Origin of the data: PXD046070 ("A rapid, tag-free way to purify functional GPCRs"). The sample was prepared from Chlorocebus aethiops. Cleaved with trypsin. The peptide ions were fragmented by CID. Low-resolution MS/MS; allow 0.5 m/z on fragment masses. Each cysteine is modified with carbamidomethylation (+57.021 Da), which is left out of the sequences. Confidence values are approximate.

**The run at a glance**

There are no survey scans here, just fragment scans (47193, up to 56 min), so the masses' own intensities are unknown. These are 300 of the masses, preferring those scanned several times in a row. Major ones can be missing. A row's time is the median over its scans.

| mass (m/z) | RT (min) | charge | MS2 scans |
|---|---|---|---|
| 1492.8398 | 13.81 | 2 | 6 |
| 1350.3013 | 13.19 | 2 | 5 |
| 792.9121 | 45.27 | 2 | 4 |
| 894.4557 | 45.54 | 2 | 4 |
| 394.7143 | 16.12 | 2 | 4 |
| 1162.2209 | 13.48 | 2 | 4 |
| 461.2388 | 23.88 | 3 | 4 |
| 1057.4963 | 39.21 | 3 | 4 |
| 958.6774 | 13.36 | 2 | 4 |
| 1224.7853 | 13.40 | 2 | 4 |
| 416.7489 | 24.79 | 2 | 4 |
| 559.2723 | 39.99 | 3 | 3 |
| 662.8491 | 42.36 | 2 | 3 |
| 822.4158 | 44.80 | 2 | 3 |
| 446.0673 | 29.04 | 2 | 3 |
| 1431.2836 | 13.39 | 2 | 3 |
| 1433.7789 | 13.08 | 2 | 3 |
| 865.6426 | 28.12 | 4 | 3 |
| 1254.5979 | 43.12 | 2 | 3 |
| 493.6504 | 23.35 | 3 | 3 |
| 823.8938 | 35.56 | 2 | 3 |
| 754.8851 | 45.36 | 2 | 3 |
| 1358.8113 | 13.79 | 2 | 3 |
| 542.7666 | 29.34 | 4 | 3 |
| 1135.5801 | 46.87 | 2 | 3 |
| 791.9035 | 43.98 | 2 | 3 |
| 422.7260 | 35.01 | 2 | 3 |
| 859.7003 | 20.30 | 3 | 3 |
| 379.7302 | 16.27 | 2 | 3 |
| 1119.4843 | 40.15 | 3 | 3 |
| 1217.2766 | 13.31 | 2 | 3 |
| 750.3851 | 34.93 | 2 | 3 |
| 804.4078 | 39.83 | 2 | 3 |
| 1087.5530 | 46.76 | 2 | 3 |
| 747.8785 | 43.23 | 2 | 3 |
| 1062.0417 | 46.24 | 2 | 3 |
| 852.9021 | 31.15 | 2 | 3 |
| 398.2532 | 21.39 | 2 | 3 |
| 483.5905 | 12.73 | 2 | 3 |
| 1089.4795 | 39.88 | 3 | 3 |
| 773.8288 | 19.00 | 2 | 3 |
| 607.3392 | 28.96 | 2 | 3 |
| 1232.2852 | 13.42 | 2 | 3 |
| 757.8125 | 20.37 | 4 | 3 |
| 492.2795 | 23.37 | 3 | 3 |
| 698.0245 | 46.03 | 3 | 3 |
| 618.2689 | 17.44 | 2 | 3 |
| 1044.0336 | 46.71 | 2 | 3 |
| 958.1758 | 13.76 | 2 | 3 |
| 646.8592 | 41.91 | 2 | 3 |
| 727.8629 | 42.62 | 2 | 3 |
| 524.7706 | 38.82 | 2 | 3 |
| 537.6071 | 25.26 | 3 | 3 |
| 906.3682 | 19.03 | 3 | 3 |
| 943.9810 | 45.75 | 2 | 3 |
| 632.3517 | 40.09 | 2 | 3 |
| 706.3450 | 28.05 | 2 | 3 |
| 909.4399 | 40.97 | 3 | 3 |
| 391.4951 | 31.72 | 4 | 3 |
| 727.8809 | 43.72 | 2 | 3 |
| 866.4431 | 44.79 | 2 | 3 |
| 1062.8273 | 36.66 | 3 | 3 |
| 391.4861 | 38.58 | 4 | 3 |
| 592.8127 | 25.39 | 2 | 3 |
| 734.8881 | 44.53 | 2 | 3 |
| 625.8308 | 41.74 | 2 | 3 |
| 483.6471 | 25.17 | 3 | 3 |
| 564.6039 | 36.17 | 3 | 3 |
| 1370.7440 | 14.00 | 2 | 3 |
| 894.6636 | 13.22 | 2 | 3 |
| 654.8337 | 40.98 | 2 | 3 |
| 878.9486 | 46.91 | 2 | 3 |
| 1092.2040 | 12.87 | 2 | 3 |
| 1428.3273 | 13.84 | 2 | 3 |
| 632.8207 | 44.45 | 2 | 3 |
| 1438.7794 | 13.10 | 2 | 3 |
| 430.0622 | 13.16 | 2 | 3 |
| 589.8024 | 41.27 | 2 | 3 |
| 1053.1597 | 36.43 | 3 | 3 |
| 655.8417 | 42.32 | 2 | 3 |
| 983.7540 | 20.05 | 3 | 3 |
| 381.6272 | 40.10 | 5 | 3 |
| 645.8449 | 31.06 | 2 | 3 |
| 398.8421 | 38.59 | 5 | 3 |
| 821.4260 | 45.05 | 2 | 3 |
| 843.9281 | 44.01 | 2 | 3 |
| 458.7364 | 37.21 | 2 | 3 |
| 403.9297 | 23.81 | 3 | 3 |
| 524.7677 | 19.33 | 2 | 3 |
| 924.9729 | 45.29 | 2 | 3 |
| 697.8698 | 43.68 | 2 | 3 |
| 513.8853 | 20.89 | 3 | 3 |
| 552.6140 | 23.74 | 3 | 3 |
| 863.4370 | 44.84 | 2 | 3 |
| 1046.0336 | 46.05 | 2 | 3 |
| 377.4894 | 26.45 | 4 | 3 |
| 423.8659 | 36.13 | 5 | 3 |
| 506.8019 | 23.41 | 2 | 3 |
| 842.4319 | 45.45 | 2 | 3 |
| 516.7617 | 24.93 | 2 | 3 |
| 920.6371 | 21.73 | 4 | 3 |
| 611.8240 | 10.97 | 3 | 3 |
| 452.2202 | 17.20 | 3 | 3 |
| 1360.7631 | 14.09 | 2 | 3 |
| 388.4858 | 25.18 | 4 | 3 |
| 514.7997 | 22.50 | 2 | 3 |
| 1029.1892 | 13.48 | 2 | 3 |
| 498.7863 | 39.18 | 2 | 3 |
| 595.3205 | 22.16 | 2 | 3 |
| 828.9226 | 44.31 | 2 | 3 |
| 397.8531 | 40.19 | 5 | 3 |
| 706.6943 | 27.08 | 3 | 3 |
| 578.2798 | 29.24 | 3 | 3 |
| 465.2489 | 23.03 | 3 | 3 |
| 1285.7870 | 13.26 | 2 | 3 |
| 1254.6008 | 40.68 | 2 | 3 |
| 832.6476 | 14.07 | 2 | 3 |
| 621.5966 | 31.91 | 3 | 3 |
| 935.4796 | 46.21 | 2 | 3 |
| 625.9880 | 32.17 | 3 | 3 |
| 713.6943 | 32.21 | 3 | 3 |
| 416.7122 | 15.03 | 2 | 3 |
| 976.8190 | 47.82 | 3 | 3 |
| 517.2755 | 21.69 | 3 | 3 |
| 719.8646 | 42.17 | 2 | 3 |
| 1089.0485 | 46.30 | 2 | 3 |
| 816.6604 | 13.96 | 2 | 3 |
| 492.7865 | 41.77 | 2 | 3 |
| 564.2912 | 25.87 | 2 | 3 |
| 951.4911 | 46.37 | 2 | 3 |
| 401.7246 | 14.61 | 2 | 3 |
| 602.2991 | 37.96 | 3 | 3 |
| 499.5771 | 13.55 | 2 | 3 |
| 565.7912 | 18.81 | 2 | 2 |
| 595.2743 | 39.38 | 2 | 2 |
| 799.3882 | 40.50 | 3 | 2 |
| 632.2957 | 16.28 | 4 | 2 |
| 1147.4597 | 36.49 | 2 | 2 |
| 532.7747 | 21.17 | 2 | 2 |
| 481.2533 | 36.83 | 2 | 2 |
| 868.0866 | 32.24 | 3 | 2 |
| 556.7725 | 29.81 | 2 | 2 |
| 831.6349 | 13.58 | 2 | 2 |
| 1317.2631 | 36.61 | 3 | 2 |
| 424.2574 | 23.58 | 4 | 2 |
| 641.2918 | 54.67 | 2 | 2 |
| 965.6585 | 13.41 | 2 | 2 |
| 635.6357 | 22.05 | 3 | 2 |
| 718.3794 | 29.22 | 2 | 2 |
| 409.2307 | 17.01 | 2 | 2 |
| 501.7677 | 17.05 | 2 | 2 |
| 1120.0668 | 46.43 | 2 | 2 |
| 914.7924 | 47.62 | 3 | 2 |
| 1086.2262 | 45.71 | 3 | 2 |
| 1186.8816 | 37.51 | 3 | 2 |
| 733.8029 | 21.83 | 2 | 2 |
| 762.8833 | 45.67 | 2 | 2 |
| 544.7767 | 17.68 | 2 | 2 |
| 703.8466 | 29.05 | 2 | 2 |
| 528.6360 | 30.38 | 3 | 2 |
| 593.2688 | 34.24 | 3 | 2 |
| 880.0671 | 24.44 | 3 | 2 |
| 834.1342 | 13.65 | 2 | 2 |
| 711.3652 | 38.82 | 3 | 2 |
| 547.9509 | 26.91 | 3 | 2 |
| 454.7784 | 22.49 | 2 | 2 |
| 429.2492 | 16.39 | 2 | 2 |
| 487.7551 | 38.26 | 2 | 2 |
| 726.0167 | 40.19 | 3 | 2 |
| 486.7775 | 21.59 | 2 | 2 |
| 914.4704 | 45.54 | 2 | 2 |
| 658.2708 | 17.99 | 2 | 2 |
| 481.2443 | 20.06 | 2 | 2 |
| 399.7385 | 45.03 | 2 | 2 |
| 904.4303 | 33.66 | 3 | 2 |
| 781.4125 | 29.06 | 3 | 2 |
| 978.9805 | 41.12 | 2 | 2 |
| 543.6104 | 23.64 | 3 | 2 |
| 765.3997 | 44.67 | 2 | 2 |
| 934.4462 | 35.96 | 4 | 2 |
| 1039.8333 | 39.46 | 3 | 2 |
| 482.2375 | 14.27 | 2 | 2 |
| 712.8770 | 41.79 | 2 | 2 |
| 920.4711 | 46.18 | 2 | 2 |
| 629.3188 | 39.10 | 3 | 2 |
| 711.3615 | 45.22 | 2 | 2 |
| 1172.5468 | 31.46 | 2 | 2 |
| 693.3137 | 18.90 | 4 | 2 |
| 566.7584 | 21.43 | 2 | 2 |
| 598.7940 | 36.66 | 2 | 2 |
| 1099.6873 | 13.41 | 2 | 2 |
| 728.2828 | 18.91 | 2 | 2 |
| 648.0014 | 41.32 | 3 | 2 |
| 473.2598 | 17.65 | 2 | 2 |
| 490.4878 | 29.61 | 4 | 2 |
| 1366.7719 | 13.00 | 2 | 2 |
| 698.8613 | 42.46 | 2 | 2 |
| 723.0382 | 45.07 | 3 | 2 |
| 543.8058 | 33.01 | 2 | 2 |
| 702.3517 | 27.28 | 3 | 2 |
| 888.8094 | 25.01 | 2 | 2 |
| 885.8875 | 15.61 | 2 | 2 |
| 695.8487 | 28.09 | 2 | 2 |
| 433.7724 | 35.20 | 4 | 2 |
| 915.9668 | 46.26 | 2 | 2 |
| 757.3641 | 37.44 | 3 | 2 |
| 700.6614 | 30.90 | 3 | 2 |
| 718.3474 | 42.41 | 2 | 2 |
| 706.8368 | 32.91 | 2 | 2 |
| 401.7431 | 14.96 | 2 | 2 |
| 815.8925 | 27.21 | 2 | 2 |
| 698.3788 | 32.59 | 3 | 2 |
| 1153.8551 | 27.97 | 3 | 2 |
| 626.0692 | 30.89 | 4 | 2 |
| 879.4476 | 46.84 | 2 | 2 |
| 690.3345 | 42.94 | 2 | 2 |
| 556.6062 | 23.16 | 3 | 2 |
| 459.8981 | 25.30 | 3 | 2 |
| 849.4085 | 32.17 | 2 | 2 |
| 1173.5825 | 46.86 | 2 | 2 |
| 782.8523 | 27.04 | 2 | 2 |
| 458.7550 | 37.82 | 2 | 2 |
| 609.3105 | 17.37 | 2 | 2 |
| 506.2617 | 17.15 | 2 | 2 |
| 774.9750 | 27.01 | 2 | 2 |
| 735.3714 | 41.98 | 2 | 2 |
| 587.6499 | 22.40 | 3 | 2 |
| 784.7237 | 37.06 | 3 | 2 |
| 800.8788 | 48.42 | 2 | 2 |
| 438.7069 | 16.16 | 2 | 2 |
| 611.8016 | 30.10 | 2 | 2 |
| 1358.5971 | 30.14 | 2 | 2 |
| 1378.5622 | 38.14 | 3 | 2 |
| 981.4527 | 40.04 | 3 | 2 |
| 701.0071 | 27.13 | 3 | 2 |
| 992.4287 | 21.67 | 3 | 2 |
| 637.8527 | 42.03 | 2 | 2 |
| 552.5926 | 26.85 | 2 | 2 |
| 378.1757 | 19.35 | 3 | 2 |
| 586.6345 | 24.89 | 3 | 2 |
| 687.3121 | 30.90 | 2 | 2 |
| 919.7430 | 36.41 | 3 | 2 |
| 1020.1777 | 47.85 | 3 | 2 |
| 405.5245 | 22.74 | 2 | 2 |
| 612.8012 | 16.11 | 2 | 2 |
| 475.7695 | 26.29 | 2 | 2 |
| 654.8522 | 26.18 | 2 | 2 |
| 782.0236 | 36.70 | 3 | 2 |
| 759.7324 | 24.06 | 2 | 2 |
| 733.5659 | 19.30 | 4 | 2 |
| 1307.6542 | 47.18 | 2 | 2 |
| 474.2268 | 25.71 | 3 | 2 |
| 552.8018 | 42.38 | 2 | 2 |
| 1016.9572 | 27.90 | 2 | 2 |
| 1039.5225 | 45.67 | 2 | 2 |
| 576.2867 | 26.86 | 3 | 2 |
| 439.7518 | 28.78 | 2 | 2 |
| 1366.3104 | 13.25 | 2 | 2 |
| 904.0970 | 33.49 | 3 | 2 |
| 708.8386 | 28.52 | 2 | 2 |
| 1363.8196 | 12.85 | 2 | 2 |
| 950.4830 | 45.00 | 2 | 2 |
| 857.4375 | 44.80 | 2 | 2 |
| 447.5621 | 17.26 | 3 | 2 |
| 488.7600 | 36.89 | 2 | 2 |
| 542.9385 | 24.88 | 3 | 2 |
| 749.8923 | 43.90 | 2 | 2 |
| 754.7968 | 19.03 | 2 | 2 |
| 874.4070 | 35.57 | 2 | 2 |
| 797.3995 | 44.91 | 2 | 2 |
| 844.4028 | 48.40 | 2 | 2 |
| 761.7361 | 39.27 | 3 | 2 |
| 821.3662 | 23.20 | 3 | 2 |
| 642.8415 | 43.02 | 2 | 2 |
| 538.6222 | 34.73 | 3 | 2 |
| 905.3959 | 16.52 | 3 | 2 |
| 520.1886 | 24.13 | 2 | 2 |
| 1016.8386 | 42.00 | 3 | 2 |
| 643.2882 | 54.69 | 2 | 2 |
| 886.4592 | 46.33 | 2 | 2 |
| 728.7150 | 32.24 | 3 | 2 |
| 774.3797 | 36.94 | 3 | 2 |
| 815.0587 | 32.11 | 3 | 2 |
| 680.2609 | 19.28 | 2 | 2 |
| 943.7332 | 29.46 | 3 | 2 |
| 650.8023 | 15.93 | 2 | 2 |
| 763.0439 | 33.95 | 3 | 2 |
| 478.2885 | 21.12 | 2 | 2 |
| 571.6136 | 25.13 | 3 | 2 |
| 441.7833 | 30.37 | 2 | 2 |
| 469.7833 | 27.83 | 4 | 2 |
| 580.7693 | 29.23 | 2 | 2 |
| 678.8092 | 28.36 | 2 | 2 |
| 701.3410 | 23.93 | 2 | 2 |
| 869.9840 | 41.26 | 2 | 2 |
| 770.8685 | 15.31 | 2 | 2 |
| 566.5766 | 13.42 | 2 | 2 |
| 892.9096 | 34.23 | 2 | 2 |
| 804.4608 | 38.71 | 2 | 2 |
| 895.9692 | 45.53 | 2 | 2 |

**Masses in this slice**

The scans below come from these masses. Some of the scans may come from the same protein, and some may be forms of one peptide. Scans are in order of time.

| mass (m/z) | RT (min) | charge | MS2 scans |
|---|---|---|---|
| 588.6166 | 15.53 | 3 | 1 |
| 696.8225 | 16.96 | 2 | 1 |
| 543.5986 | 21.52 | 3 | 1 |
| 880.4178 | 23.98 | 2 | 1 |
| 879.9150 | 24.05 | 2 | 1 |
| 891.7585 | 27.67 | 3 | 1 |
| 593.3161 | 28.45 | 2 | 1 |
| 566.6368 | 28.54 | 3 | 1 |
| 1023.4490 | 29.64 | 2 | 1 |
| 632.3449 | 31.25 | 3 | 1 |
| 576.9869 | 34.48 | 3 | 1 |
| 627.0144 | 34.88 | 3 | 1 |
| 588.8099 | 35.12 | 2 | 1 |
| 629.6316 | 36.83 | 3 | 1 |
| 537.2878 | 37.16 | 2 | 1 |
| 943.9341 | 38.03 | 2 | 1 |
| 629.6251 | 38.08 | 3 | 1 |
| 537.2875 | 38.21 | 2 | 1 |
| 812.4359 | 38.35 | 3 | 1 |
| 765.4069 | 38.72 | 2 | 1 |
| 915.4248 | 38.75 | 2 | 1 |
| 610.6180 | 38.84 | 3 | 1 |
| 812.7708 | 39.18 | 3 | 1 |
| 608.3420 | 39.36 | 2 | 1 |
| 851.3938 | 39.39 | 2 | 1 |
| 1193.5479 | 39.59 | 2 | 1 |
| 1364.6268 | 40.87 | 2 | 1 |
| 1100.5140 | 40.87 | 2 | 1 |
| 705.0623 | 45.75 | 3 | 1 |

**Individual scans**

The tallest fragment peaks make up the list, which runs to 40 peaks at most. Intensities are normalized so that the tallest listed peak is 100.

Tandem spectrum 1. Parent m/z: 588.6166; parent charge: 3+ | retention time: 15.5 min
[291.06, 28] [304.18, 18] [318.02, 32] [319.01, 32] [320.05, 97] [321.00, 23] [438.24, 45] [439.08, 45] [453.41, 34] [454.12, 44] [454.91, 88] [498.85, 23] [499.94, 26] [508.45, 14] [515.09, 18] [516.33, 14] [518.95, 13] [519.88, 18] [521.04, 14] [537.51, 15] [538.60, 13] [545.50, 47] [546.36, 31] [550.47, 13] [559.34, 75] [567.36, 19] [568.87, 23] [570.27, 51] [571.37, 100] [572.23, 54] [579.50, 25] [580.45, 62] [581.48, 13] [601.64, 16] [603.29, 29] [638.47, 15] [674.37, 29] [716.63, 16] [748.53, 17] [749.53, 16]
Sequences that fit: {"FGQGAHHAVGQAGNEAGR": 0.90}
Source protein: Suprabasin (SBSN, A0A0D9QWU2, Chlorocebus sabaeus)
Peaks accounted for: b9++ = 453.41, y6 = 603.29, y7 = 674.37, y15++ = 716.63

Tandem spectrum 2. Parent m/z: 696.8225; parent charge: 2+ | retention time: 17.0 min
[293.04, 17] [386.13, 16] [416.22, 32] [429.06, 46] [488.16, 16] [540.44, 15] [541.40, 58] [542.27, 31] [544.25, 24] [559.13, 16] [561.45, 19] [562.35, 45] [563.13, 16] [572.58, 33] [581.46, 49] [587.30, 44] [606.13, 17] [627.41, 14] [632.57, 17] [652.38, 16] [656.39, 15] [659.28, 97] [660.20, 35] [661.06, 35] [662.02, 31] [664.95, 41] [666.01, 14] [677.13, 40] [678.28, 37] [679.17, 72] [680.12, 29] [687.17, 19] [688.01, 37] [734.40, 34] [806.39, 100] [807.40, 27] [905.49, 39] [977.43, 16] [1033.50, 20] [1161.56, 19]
Sequences that fit: {"(ac)-MDAQCSAKVNAR": 0.90}
Source protein: choline-phosphate cytidylyltransferase (A0A0D9R891, Chlorocebus sabaeus)
Peaks accounted for: b4 = 488.16, y5 = 587.30, parent-H2O++ = 688.01, b7 = 806.39, b7 isotope = 807.40, y8 = 905.49, y9 or b9 = 1033.50

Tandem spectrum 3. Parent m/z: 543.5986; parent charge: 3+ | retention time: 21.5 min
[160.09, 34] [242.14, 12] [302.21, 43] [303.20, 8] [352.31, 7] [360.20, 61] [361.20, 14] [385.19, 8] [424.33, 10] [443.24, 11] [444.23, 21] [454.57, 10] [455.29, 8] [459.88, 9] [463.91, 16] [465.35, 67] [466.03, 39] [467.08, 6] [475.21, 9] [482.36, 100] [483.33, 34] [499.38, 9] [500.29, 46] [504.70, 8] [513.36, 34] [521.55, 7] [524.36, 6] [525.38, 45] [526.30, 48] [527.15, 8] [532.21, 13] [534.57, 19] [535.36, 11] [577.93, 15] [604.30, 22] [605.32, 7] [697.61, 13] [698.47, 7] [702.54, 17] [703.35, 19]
Sequences that fit: {"FHAQNLSQVEQDGR": 0.90}
Source protein: Beta-2 adrenergic receptor (ADRB2, A0A0D9SEC3, Chlorocebus sabaeus)
Peaks accounted for: y6++ = 352.31, y8++ = 459.88, b8++ = 463.91, y4 = 475.21, b9++ = 513.36, b10++ = 577.93, y5 = 604.30, y5 isotope = 605.32, y6 = 703.35

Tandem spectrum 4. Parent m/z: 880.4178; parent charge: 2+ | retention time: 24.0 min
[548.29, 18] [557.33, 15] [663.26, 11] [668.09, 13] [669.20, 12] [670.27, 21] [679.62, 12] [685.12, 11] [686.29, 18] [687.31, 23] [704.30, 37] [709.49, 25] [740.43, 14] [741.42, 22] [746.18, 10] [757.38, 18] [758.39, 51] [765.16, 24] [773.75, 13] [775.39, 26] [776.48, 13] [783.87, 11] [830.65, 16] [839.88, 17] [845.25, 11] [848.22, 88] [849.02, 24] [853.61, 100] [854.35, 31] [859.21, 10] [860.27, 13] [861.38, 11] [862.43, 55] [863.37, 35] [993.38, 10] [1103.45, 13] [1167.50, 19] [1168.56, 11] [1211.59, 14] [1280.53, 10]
Sequences that fit: {"IIDHIM(ox)EDLDTNADK isolated at M+1": 0.90}
Source protein: Protein S100 (S100A9, A0A0D9S5P6, Chlorocebus sabaeus)
Peaks accounted for: y5 = 548.29, y6 = 663.26, y12++ = 709.49, y10 = 1167.50, y10 isotope = 1168.56, b10 = 1211.59, y11 = 1280.53

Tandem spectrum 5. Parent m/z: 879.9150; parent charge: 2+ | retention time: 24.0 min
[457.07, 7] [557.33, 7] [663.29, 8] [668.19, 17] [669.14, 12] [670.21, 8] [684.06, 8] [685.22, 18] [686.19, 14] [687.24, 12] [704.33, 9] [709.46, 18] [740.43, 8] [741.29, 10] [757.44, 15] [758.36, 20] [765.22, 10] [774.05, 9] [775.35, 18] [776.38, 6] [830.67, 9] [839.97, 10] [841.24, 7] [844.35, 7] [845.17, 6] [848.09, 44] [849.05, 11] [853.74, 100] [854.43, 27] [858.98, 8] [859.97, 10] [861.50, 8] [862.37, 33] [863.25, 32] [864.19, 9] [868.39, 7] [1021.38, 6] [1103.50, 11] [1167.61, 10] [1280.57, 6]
Sequences that fit: {"IIDHIM(ox)EDLDTNADK": 0.90}
Source protein: Protein S100 (S100A9, A0A0D9S5P6, Chlorocebus sabaeus)
Peaks accounted for: y6 = 663.29, y12++ = 709.46, b7 = 868.39, y10 = 1167.61, y11 = 1280.57

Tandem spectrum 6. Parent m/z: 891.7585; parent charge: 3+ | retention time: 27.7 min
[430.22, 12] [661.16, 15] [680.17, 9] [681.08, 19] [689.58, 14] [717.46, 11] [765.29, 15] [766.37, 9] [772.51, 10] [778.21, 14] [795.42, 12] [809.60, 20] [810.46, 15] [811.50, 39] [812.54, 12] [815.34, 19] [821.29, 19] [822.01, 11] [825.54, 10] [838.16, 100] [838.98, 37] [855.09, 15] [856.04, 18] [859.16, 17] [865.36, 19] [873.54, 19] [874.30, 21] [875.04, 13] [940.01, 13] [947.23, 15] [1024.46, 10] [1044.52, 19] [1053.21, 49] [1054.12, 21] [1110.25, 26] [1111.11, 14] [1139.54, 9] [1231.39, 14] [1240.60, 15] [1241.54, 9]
Sequences that fit: {"VIELNPDKNCIHTDNDEQISYR": 0.90}
Source protein: Sulfide:quinone oxidoreductase, mitochondrial (SQOR, A0A0D9RD74, Chlorocebus sabaeus)
Peaks accounted for: y11++ = 689.58, b12++ = 717.46, y6 = 795.42, y20+++ = 821.29, b14++ = 825.54, b15-H2O++ = 873.54, b16++ = 940.01, y15++ = 947.23, y8 = 1024.46, y17++ = 1053.21, y18++ = 1110.25, y9 = 1139.54, y20++ = 1231.39, y10 = 1240.60, y10 isotope = 1241.54

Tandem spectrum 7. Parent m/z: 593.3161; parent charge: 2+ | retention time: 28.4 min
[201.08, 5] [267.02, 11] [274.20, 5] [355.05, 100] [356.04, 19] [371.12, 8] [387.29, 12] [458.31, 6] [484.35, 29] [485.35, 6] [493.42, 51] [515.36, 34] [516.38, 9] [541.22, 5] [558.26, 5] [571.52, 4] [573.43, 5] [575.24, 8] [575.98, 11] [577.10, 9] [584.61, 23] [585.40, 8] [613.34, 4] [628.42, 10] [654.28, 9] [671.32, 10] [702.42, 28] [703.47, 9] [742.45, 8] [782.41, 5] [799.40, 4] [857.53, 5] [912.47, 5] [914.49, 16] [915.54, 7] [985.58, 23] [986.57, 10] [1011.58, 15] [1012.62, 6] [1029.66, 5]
Sequences that fit: {"AEAGDNLGALVR": 0.99}
Source protein: Elongation factor Tu (TUFM, A0A0D9R1W7, Chlorocebus sabaeus)
Peaks accounted for: b2 = 201.08, y2 = 274.20, y3 = 387.29, y4 = 458.31, y10-H2O++ = 484.35, y10++ = 493.42, y5 = 515.36, y5 isotope = 516.38, b6-NH3 = 541.22, b6 = 558.26, parent-H2O++ = 584.61, y6 = 628.42, b7-NH3 = 654.28, b7 = 671.32, y7 = 742.45, b9-NH3 = 782.41, b9 = 799.40, y8 = 857.53, b10 = 912.47, y9 = 914.49, y9 isotope = 915.54, y10 = 985.58, y10 isotope = 986.57, b11 = 1011.58, b11 isotope = 1012.62

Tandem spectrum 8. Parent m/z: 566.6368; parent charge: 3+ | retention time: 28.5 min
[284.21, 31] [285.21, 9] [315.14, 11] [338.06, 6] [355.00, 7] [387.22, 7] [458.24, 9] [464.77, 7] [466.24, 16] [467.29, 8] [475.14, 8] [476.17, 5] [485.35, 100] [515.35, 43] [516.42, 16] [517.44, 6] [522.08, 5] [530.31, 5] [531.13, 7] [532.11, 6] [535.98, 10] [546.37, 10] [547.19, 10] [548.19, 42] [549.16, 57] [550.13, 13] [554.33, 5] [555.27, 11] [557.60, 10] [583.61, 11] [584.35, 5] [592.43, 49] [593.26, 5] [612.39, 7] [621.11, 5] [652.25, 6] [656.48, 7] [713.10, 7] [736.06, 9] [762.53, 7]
Relative to scan 7, this peptide measures about 512.27 Da heavier. The peaks in common include scan 7's y3, y4 and y5.
Sequences that fit: {"NLERAEAGDNLGALVR": 0.99}
Source protein: Elongation factor Tu (TUFM, A0A0D9R1W7, Chlorocebus sabaeus)
Peaks accounted for: y3 = 387.22, y4 = 458.24, y5 = 515.35, y5 isotope = 516.42, b10++ = 535.98, y11++ = 557.60, b11++ = 592.43, b13++ = 656.48, y14++ = 736.06, b15++ = 762.53

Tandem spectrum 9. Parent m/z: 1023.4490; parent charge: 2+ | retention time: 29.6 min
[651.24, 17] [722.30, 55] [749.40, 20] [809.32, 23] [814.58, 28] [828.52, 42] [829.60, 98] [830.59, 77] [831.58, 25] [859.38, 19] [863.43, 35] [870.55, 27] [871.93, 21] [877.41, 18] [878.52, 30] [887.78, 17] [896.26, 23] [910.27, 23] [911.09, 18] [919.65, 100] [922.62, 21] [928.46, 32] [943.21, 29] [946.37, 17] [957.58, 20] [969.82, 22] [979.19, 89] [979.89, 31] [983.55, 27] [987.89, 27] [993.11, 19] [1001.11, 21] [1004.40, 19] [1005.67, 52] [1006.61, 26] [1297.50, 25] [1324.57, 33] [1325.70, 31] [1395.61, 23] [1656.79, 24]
Sequences that fit: {"GGSYSQAASSDSAQGSDVSLTA": 0.90}
Source protein: MHC IB antigen (Chsa-B, A0A1J0MKQ0, Chlorocebus sabaeus)
Peaks accounted for: b7 = 651.24, b8 = 722.30, y8 = 749.40, b9 = 809.32, y9-H2O = 859.38, y9 = 877.41, b10 = 896.26, b14 = 1297.50, y14 = 1324.57, y14 isotope = 1325.70, y15 = 1395.61

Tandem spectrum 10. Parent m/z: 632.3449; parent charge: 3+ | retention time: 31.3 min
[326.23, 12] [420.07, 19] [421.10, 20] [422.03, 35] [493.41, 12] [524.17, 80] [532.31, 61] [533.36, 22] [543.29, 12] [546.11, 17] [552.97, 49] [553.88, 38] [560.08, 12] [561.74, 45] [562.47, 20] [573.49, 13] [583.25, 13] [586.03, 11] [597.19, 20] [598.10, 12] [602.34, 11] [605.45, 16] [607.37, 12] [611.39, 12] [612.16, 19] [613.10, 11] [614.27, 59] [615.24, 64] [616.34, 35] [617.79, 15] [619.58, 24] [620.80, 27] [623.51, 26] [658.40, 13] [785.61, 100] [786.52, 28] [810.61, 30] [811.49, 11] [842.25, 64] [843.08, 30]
Sequences that fit: {"VILPPEKELAM(ox)PGEDLK": 0.90}
Source protein: Elongation factor Tu (TUFM, A0A0D9R1W7, Chlorocebus sabaeus)
Peaks accounted for: b3 = 326.23, y14+++ = 524.17, y5-H2O = 543.29, b10++ = 546.11, y10++ = 560.08, y15+++ = 561.74, b11++ = 619.58, y6 = 658.40, y14++ = 785.61, y15++ = 842.25

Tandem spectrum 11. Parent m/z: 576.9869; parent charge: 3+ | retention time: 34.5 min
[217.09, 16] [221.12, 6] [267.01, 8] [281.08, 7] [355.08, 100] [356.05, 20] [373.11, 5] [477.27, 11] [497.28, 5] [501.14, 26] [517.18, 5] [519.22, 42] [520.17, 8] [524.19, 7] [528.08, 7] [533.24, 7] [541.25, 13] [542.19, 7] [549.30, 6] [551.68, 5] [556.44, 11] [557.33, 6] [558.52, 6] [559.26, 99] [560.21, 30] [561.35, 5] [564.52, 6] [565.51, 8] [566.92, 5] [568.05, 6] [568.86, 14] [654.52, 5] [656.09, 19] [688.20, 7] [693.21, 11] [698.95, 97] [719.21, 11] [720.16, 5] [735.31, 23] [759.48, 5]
Sequences that fit: none found

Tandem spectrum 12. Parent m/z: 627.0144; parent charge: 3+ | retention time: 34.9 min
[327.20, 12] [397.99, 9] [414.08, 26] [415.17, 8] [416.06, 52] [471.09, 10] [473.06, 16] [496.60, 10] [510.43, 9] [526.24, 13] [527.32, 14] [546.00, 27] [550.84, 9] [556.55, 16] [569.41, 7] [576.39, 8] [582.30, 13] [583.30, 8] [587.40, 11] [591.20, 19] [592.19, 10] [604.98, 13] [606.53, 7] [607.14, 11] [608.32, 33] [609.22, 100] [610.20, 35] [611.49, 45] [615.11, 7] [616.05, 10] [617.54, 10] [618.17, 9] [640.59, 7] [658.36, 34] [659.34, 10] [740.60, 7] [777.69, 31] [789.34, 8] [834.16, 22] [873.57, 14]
Against scan 10, the neutral mass is about 15.99 Da lighter. Shared peaks include that scan's b10++ and y6. Shifted by that mass, divided by the ion's charge: that scan's b11++ to 611.49, y15++ to 834.16, y15+++ to 556.55.
Sequences that fit: {"VILPPEKELAMPGEDLK": 0.90}
Source protein: Elongation factor Tu (TUFM, A0A0D9R1W7, Chlorocebus sabaeus)
Peaks accounted for: b9++ = 510.43, b10++ = 546.00, y15+++ = 556.55, b11++ = 611.49, y11++ = 616.05, y6 = 658.36, y6 isotope = 659.34, y14++ or b7 = 777.69, y7 = 789.34, y15++ = 834.16

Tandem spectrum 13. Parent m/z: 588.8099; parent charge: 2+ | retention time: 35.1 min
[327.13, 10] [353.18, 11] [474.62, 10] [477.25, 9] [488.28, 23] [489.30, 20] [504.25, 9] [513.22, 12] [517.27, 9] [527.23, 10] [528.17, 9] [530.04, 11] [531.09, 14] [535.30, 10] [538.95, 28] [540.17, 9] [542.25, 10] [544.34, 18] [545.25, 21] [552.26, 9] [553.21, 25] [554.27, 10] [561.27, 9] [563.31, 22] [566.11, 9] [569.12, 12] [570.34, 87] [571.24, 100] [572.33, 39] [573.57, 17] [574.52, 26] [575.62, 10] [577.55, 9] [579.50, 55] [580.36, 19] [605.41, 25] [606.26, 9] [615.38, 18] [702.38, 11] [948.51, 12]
Sequences that fit: {"DLTEITTLDR": 0.90}
Source protein: Endoplasmic reticulum resident protein 44 (ERP44, A0A0D9RFC8, Chlorocebus sabaeus)
Peaks accounted for: y4 = 504.25, parent-H2O++ = 579.50, y5 = 605.41, y5 isotope = 606.26, y8 = 948.51

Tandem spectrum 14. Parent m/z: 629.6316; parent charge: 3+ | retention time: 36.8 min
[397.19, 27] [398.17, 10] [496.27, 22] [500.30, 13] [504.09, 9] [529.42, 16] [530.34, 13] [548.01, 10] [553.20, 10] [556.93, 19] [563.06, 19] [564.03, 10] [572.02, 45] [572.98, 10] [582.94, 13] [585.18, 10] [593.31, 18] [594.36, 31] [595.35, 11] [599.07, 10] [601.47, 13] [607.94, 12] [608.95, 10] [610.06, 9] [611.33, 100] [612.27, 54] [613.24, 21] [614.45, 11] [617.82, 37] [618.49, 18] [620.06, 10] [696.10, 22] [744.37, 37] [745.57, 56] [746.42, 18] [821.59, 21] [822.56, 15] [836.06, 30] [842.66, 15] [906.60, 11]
Sequences that fit: {"LLCEDLPGTEDFVGHQG": 0.55}
Source protein: Beta-2 adrenergic receptor (ADRB2, A0A0D9SEC3, Chlorocebus sabaeus), if the peptide is right
Peaks accounted for: b9++ = 500.30, y11++ = 572.02, b12++ = 696.10, b6 = 744.37, b13++ = 745.57, b15++ = 842.66, b16++ = 906.60

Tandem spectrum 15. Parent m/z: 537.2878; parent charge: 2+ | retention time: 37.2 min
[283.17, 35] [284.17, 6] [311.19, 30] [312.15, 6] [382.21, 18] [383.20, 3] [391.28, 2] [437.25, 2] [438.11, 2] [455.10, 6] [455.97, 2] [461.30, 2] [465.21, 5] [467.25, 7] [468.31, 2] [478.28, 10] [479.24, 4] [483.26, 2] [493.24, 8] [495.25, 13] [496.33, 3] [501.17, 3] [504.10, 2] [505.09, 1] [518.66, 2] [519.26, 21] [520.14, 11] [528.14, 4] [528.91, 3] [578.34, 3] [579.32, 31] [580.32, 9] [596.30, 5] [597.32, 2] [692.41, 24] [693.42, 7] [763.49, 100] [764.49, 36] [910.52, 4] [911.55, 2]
Sequences that fit: {"YFAITSPFK": 0.99}
Source protein: Beta-2 adrenergic receptor (ADRB2, A0A0D9SEC3, Chlorocebus sabaeus)
Peaks accounted for: a2 = 283.17, b2 = 311.19, b3 = 382.21, b3 isotope = 383.20, y3 = 391.28, y4-NH3 = 461.30, a4 = 467.25, y4 = 478.28, y4 isotope = 479.24, b4 = 495.25, b4 isotope = 496.33, b5-H2O = 578.34, y5 = 579.32, y5 isotope = 580.32, b5 = 596.30, b5 isotope = 597.32, y6 = 692.41, y6 isotope = 693.42, y7 = 763.49, y7 isotope = 764.49, y8 = 910.52, y8 isotope = 911.55

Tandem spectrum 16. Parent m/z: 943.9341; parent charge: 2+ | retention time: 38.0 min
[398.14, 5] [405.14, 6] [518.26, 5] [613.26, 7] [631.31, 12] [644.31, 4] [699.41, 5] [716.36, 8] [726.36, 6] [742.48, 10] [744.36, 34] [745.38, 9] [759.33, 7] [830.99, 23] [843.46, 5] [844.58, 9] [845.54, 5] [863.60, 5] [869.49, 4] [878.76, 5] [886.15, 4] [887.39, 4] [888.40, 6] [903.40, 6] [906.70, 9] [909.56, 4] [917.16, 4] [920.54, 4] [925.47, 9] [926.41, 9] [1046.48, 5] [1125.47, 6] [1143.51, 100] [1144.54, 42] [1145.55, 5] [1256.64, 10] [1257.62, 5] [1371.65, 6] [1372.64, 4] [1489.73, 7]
Sequences that fit: {"LLCEDLPGTEDFVGHQG": 0.99}
Source protein: Beta-2 adrenergic receptor (ADRB2, A0A0D9SEC3, Chlorocebus sabaeus)
Peaks accounted for: y4 = 398.14, b5-H2O = 613.26, b5 = 631.31, y6 = 644.31, a6 = 716.36, b6-H2O = 726.36, b6 = 744.36, b6 isotope = 745.38, y7 = 759.33, y15++ = 830.99, y16++ = 887.39, y8 = 888.40, b16++ = 906.70, y10 = 1046.48, y11-H2O = 1125.47, y11 = 1143.51, y11 isotope = 1144.54, y12 = 1256.64, y12 isotope = 1257.62, y13 = 1371.65, b13 = 1489.73

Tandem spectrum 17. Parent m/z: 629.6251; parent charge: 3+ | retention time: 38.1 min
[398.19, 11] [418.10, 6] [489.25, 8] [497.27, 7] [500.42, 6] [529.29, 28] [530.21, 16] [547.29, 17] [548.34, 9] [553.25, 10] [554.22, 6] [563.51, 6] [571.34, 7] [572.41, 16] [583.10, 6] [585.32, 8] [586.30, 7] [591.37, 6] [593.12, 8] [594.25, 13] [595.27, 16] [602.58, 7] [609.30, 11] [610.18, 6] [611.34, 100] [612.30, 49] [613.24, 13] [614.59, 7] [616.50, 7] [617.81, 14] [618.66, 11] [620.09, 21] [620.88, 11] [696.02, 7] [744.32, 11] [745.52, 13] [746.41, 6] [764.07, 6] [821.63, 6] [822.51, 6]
Sequences that fit: {"LLCEDLPGTEDFVGHQG": 0.60}
Source protein: Beta-2 adrenergic receptor (ADRB2, A0A0D9SEC3, Chlorocebus sabaeus), if the peptide is right
Peaks accounted for: y4 = 398.19, y5 = 497.27, b9++ = 500.42, y11++ = 572.41, b12++ = 696.02, b6 = 744.32, b13++ = 745.52

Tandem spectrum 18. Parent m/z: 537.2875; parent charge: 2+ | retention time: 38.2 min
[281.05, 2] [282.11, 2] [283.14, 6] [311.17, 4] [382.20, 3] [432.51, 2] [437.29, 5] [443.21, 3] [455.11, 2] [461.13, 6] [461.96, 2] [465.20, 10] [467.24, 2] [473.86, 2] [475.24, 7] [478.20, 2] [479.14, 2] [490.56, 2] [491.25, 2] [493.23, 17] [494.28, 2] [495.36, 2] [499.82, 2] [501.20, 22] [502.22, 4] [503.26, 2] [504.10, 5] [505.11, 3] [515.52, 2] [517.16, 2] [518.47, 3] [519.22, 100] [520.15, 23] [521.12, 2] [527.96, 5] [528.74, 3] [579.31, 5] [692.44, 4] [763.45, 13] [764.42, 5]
Same precursor as scan 15. Recurring here: that scan's b2, b3, b4, y5, y6 and y7.
Sequences that fit: {"YFAITSPFK": 0.90}
Source protein: Beta-2 adrenergic receptor (ADRB2, A0A0D9SEC3, Chlorocebus sabaeus)
Peaks accounted for: a2 = 283.14, b2 = 311.17, b3 = 382.20, b4 = 495.36, y5 = 579.31, y6 = 692.44, y7 = 763.45, y7 isotope = 764.42

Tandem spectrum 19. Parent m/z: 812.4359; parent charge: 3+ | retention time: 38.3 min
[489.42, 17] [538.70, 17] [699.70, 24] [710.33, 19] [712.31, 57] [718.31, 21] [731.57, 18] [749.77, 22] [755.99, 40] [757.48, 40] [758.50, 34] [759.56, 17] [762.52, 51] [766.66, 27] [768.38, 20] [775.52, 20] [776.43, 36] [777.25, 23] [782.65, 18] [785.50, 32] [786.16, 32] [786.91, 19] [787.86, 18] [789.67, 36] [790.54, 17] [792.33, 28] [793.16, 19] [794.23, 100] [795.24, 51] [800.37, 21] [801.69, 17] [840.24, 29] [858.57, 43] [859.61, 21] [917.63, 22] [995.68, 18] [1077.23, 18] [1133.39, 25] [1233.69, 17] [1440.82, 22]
Sequences that fit: {"AVLSAEQLRDEEVHTGLGELLR": 0.60}
Source protein: Serpin H1 (SERPINH1, A0A0D9QV84, Chlorocebus sabaeus), if the peptide is right
Peaks accounted for: y19+++ = 718.31, y20+++ = 755.99, y7 = 757.48, b14++ = 789.67, b15++ = 840.24, y8 = 858.57, y8 isotope = 859.61, y9 = 995.68, y20++ = 1133.39, b13 = 1440.82

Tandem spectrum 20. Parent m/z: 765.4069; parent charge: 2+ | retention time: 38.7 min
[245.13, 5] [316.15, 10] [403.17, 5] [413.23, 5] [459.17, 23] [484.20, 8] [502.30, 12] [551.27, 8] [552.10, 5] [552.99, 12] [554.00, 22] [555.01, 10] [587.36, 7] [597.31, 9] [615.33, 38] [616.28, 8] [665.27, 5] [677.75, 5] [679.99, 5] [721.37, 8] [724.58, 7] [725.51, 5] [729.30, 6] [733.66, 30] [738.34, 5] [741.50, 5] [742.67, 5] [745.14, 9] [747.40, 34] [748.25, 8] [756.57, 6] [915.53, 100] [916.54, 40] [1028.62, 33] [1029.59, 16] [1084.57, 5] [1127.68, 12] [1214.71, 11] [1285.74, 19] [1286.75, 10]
Sequences that fit: {"PM(ox)ASVIPSGVEWIK": 0.90}
Source protein: Sulfide:quinone oxidoreductase, mitochondrial (SQOR, A0A0D9RD74, Chlorocebus sabaeus)
Peaks accounted for: b2 = 245.13, b3 = 316.15, b4 = 403.17, b5-H2O = 484.20, b5 = 502.30, a6 = 587.36, b6-H2O = 597.31, b6 = 615.33, b6 isotope = 616.28, parent-H2O++ = 756.57, y8 = 915.53, y8 isotope = 916.54, y9 = 1028.62, y9 isotope = 1029.59, b11 = 1084.57, y10 = 1127.68, y11 = 1214.71, y12 = 1285.74, y12 isotope = 1286.75

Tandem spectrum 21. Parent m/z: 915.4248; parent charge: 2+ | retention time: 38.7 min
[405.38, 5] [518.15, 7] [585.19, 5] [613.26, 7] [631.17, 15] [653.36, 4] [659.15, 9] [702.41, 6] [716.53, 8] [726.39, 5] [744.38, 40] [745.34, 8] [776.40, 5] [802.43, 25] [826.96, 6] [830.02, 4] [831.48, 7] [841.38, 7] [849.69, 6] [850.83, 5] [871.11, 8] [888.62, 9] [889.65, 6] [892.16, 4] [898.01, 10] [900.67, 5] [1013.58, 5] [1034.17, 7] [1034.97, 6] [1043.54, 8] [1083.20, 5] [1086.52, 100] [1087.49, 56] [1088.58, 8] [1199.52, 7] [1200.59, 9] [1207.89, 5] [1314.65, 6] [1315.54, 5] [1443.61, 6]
Against scan 16, the neutral mass is about 57.02 Da lighter. The peaks in common include scan 16's b5 and b6. Shifted by that mass: scan 16's y7 to 702.41 (y6 here), y8 to 831.48 (y7 here), y11 to 1086.52 (y10 here), y12 to 1199.52 (y11 here), y13 to 1314.65 (y12 here).
Sequences that fit: {"LLCEDLPGTEDFVGHQ": 0.99}
Source protein: Beta-2 adrenergic receptor (ADRB2, A0A0D9SEC3, Chlorocebus sabaeus)
Peaks accounted for: b5-H2O = 613.26, b5 = 631.17, y6 = 702.41, a6 = 716.53, b6-H2O = 726.39, b6 = 744.38, b6 isotope = 745.34, y14++ = 802.43, y7 = 831.48, b7 = 841.38, y10 = 1086.52, y10 isotope = 1087.49, y11 = 1199.52, y12 = 1314.65, y12 isotope = 1315.54, y13 = 1443.61

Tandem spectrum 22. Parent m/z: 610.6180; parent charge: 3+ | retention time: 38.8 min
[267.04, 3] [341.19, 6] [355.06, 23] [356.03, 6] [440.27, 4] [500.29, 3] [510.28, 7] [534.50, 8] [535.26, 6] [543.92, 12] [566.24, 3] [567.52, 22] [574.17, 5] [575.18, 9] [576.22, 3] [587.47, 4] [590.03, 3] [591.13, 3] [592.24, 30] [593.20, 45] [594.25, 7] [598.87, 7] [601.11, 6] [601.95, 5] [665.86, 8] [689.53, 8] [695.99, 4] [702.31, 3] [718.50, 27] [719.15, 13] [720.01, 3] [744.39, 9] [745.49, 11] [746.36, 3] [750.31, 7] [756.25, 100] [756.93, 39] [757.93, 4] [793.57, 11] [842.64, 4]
Against scan 16, the neutral mass is about 57.02 Da lighter. The peaks in common include scan 16's b6. Shifted by that mass: scan 16's y4 to 341.19 (y3 here), y6 to 587.47 (y5 here), y7 to 702.31 (y6 here).
Sequences that fit: {"LLCEDLPGTEDFVGHQ": 0.90}
Source protein: Beta-2 adrenergic receptor (ADRB2, A0A0D9SEC3, Chlorocebus sabaeus)
Peaks accounted for: y3 = 341.19, y4 = 440.27, b9++ = 500.29, y10++ = 543.92, y5 = 587.47, b12++ = 695.99, y6 = 702.31, b6 = 744.39, b13++ = 745.49, y14-H2O++ = 793.57

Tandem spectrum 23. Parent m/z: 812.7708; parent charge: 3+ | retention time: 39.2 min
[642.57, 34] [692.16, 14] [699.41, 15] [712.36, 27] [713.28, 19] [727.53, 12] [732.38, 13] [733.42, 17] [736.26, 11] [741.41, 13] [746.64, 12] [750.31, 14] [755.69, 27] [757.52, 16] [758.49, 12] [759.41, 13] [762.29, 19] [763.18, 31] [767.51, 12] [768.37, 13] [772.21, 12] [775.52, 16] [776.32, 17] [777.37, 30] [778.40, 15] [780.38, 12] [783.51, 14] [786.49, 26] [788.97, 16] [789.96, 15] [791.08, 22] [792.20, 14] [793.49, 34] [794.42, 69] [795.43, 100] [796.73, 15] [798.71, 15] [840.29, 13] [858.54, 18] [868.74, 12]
Sequences that fit: no reliable match

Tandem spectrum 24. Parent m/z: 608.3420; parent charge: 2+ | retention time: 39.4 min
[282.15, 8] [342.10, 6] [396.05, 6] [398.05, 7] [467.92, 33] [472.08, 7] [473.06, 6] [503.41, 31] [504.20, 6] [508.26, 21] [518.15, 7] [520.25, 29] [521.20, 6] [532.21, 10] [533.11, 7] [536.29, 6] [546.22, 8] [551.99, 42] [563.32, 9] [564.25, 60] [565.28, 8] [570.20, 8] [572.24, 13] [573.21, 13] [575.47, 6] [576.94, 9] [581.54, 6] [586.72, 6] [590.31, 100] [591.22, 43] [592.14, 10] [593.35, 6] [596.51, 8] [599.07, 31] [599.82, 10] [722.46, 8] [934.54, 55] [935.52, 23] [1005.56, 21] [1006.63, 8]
Sequences that fit: {"LPAPDFSLSLR": 0.98}
Source protein: Inositol polyphosphate 5-phosphatase K (INPP5K, A0A0D9RNJ2, Chlorocebus sabaeus)
Peaks accounted for: b3 = 282.15, y8++ = 467.92, y9++ = 503.41, y10++ = 551.99, y5 = 575.47, parent-H2O++ = 599.07, y6 = 722.46, y8 = 934.54, y8 isotope = 935.52, y9 = 1005.56, y9 isotope = 1006.63

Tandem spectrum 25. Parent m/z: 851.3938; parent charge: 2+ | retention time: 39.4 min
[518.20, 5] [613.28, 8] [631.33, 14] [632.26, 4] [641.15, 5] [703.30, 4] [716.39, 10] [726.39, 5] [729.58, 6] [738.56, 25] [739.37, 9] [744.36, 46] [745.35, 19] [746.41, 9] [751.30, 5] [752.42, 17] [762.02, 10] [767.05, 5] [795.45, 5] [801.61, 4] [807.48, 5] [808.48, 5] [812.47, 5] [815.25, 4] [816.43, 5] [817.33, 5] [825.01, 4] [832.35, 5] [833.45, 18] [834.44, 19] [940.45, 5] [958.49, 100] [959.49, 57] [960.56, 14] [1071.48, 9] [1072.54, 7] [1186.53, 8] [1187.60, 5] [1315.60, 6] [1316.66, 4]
Relative to scan 21, the neutral mass is about 128.06 Da lighter. Shared peaks include scan 21's b5 and b6. Moved by the same mass: scan 21's y7 to 703.30 (y6 here), y10 to 958.49 (y9 here), y11 to 1071.48 (y10 here), y12 to 1186.53 (y11 here), y13 to 1315.60 (y12 here).
Sequences that fit: {"LLCEDLPGTEDFVGH": 0.90}
Source protein: Beta-2 adrenergic receptor (ADRB2, A0A0D9SEC3, Chlorocebus sabaeus)
Peaks accounted for: b5-H2O = 613.28, b5 = 631.33, b5 isotope = 632.26, y6 = 703.30, a6 = 716.39, b6-H2O = 726.39, y13++ = 738.56, b6 = 744.36, b6 isotope = 745.35, y9-H2O = 940.45, y9 = 958.49, y9 isotope = 959.49, y10 = 1071.48, y10 isotope = 1072.54, y11 = 1186.53, y11 isotope = 1187.60, y12 = 1315.60, y12 isotope = 1316.66

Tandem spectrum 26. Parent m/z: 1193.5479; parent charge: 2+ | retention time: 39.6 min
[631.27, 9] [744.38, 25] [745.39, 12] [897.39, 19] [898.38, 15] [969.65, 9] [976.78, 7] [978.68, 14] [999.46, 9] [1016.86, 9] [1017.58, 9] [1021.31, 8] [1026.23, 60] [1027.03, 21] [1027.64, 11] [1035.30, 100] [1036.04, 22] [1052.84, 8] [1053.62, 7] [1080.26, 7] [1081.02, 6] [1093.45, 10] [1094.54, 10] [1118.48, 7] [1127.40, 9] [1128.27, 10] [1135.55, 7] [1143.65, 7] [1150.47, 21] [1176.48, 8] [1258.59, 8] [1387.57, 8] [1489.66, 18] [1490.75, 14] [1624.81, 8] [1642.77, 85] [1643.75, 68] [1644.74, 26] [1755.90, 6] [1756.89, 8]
Compared with scan 16, this peptide measures about 499.23 Da heavier. The peaks in common include scan 16's b5, b6 and b13. Shifted by that mass: that scan's y4 to 897.39 (y9 here), y6 to 1143.65 (y11 here), y7 to 1258.59 (y12 here), y8 to 1387.57 (y13 here), y11 to 1642.77 (y16 here).
Sequences that fit: {"LLCEDLPGTEDFVGHQGTVPSD": 0.90}
Source protein: Beta-2 adrenergic receptor (ADRB2, A0A0D9SEC3, Chlorocebus sabaeus)
Peaks accounted for: b5 = 631.27, b6 = 744.38, b6 isotope = 745.39, y9 = 897.39, b8 = 898.38, b9 = 999.46, b19-H2O++ = 1026.23, b19++ = 1035.30, y11 = 1143.65, y12 = 1258.59, y13 = 1387.57, b13 = 1489.66, b13 isotope = 1490.75, y16-H2O = 1624.81, y16 = 1642.77, y16 isotope = 1643.75, y17 = 1755.90, y17 isotope = 1756.89

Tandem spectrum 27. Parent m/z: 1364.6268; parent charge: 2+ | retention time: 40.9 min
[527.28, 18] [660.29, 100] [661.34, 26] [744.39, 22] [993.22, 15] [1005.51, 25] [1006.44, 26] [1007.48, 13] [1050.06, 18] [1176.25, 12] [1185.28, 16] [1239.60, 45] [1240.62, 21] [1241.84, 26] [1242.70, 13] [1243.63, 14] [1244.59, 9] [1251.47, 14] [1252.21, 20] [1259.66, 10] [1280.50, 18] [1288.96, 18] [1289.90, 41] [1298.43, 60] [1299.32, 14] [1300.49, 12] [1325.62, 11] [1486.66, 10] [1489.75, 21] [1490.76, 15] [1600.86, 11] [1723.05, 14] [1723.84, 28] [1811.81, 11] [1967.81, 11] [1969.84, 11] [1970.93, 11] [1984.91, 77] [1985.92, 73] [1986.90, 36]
Relative to scan 26, the neutral mass is about 342.16 Da heavier. Recurring here: that scan's b6 and b13. Moved by the same mass: scan 26's y9 to 1239.60 (y12 here), y12 to 1600.86 (y15 here), y16 to 1984.91 (y19 here).
Sequences that fit: {"LLCEDLPGTEDFVGHQGTVPSDNID": 0.90}
Source protein: Beta-2 adrenergic receptor (ADRB2, A0A0D9SEC3, Chlorocebus sabaeus)
Peaks accounted for: y6 = 660.29, y6 isotope = 661.34, b6 = 744.39, y19++ = 993.22, y12 = 1239.60, y12 isotope = 1240.62, b23++ = 1241.84, b11 = 1243.63, b11 isotope = 1244.59, y23++ = 1251.47, b24++ = 1298.43, b13 = 1489.75, b13 isotope = 1490.76, y15 = 1600.86, b16 = 1811.81, y19-NH3 = 1967.81, b18 = 1969.84, b18 isotope = 1970.93, y19 = 1984.91, y19 isotope = 1985.92

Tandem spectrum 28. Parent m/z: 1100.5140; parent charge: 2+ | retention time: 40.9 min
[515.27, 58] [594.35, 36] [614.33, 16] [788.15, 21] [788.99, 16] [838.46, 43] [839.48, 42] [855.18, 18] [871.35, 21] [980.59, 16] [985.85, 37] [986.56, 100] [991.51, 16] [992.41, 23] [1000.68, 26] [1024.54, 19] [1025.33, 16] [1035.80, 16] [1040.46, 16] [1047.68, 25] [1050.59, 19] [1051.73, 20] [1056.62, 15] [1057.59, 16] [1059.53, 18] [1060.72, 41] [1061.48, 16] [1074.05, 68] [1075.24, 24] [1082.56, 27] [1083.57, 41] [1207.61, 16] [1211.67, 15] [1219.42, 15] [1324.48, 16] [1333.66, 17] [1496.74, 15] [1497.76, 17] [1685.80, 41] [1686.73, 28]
Sequences that fit: {"TQPYDVYDQVDFDVPVGSR": 0.90}
Source protein: NADH dehydrogenase [ubiquinone] iron-sulfur protein 2, mitochondrial (NDUFS2, A0A0D9S3D8, Chlorocebus sabaeus)
Peaks accounted for: y5 = 515.27, y6 = 614.33, y17++ = 985.85, y9 = 991.51, a9 = 1082.56, b11 = 1324.48, y12 = 1333.66, y13 = 1496.74, y13 isotope = 1497.76, b14 = 1685.80, b14 isotope = 1686.73

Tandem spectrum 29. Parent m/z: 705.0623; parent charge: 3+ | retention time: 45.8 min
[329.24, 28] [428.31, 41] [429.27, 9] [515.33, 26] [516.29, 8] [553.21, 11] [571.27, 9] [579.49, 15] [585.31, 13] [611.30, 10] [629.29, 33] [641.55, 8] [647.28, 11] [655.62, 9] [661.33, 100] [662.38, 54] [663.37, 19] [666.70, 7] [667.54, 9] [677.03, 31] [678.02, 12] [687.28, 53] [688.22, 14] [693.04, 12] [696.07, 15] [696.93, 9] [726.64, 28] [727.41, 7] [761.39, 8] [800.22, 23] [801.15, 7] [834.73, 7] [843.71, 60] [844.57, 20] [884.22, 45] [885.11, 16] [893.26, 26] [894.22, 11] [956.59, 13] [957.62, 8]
Sequences that fit: {"DLEKPFLLPVEAVFSVPGR": 0.90}
Source protein: Elongation factor Tu (TUFM, A0A0D9R1W7, Chlorocebus sabaeus)
Peaks accounted for: y3 = 329.24, y4 = 428.31, y4 isotope = 429.27, y5 = 515.33, y5 isotope = 516.29, y11++ = 579.49, y17+++ = 629.29, b11++ = 641.55, y6 = 662.38, y6 isotope = 663.37, y18+++ = 666.70, b12++ = 677.03, b13++ = 726.64, y7 = 761.39, b14++ = 800.22, b15-H2O++ = 834.73, b15++ = 843.71, b16-H2O++ = 884.22, b16++ = 893.26, b8 = 956.59, b8 isotope = 957.62

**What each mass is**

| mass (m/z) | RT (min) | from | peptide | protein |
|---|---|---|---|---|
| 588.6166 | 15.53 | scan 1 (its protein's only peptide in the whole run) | FGQGAHHAVGQAGNEAGR | SBSN (rests on one peptide) |
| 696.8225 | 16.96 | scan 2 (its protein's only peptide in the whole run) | (ac)-MDAQCSAKVNAR | choline-phosphate cytidylyltransferase (A0A0D9R891) (rests on one peptide) |
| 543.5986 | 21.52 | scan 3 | FHAQNLSQVEQDGR | ADRB2 |
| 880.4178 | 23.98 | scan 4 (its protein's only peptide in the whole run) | IIDHIM(ox)EDLDTNADK isolated at M+1 | S100A9 (rests on one peptide) |
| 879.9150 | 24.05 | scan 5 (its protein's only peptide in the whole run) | IIDHIM(ox)EDLDTNADK | S100A9 (rests on one peptide) |
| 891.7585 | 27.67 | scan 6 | VIELNPDKNCIHTDNDEQISYR | SQOR |
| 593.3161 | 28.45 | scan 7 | AEAGDNLGALVR | TUFM |
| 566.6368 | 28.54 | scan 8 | NLERAEAGDNLGALVR | TUFM |
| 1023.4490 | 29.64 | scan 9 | GGSYSQAASSDSAQGSDVSLTA | Chsa-B |
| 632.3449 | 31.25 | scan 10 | VILPPEKELAM(ox)PGEDLK | TUFM |
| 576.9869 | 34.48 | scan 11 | no label | - |
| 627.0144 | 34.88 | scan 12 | VILPPEKELAMPGEDLK | TUFM |
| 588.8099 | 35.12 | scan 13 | DLTEITTLDR | ERP44 |
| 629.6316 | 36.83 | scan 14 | LLCEDLPGTEDFVGHQG (uncertain) | ADRB2, if the peptide is right |
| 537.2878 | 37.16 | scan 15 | YFAITSPFK | ADRB2 |
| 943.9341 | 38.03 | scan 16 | LLCEDLPGTEDFVGHQG | ADRB2 |
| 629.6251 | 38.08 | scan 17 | LLCEDLPGTEDFVGHQG (uncertain) | ADRB2, if the peptide is right |
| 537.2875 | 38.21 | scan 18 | YFAITSPFK | ADRB2 |
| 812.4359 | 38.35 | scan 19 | AVLSAEQLRDEEVHTGLGELLR (uncertain) | SERPINH1, if the peptide is right |
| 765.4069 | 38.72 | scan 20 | PM(ox)ASVIPSGVEWIK | SQOR |
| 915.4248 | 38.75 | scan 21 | LLCEDLPGTEDFVGHQ | ADRB2 |
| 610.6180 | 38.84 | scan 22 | LLCEDLPGTEDFVGHQ | ADRB2 |
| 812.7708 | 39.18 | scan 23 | no label | - |
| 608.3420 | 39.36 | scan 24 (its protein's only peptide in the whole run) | LPAPDFSLSLR | INPP5K (rests on one peptide) |
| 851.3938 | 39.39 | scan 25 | LLCEDLPGTEDFVGH | ADRB2 |
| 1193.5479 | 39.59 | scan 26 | LLCEDLPGTEDFVGHQGTVPSD | ADRB2 |
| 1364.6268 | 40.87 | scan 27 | LLCEDLPGTEDFVGHQGTVPSDNID | ADRB2 |
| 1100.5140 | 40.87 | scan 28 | TQPYDVYDQVDFDVPVGSR | NDUFS2 |
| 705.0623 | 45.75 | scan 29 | DLEKPFLLPVEAVFSVPGR | TUFM |

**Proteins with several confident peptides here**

- Scans 3, 15, 16, 18, 21, 22, 25, 26 and 27: 7 peptides of Beta-2 adrenergic receptor (ADRB2, A0A0D9SEC3, Chlorocebus sabaeus). These scans cover residues 132-140, 240-253 and 378-402 of its 415 residues. Scans 14 and 17 may belong here too.
- Scans 6 and 20: 2 peptides of Sulfide:quinone oxidoreductase, mitochondrial (SQOR, A0A0D9RD74, Chlorocebus sabaeus). These scans cover residues 102-115 and 118-139 of its 450 residues.
- Scans 7, 8, 10, 12 and 29: 4 peptides of Elongation factor Tu (TUFM, A0A0D9R1W7, Chlorocebus sabaeus). These scans cover residues 256-274, 315-330 and 392-408 of its 455 residues.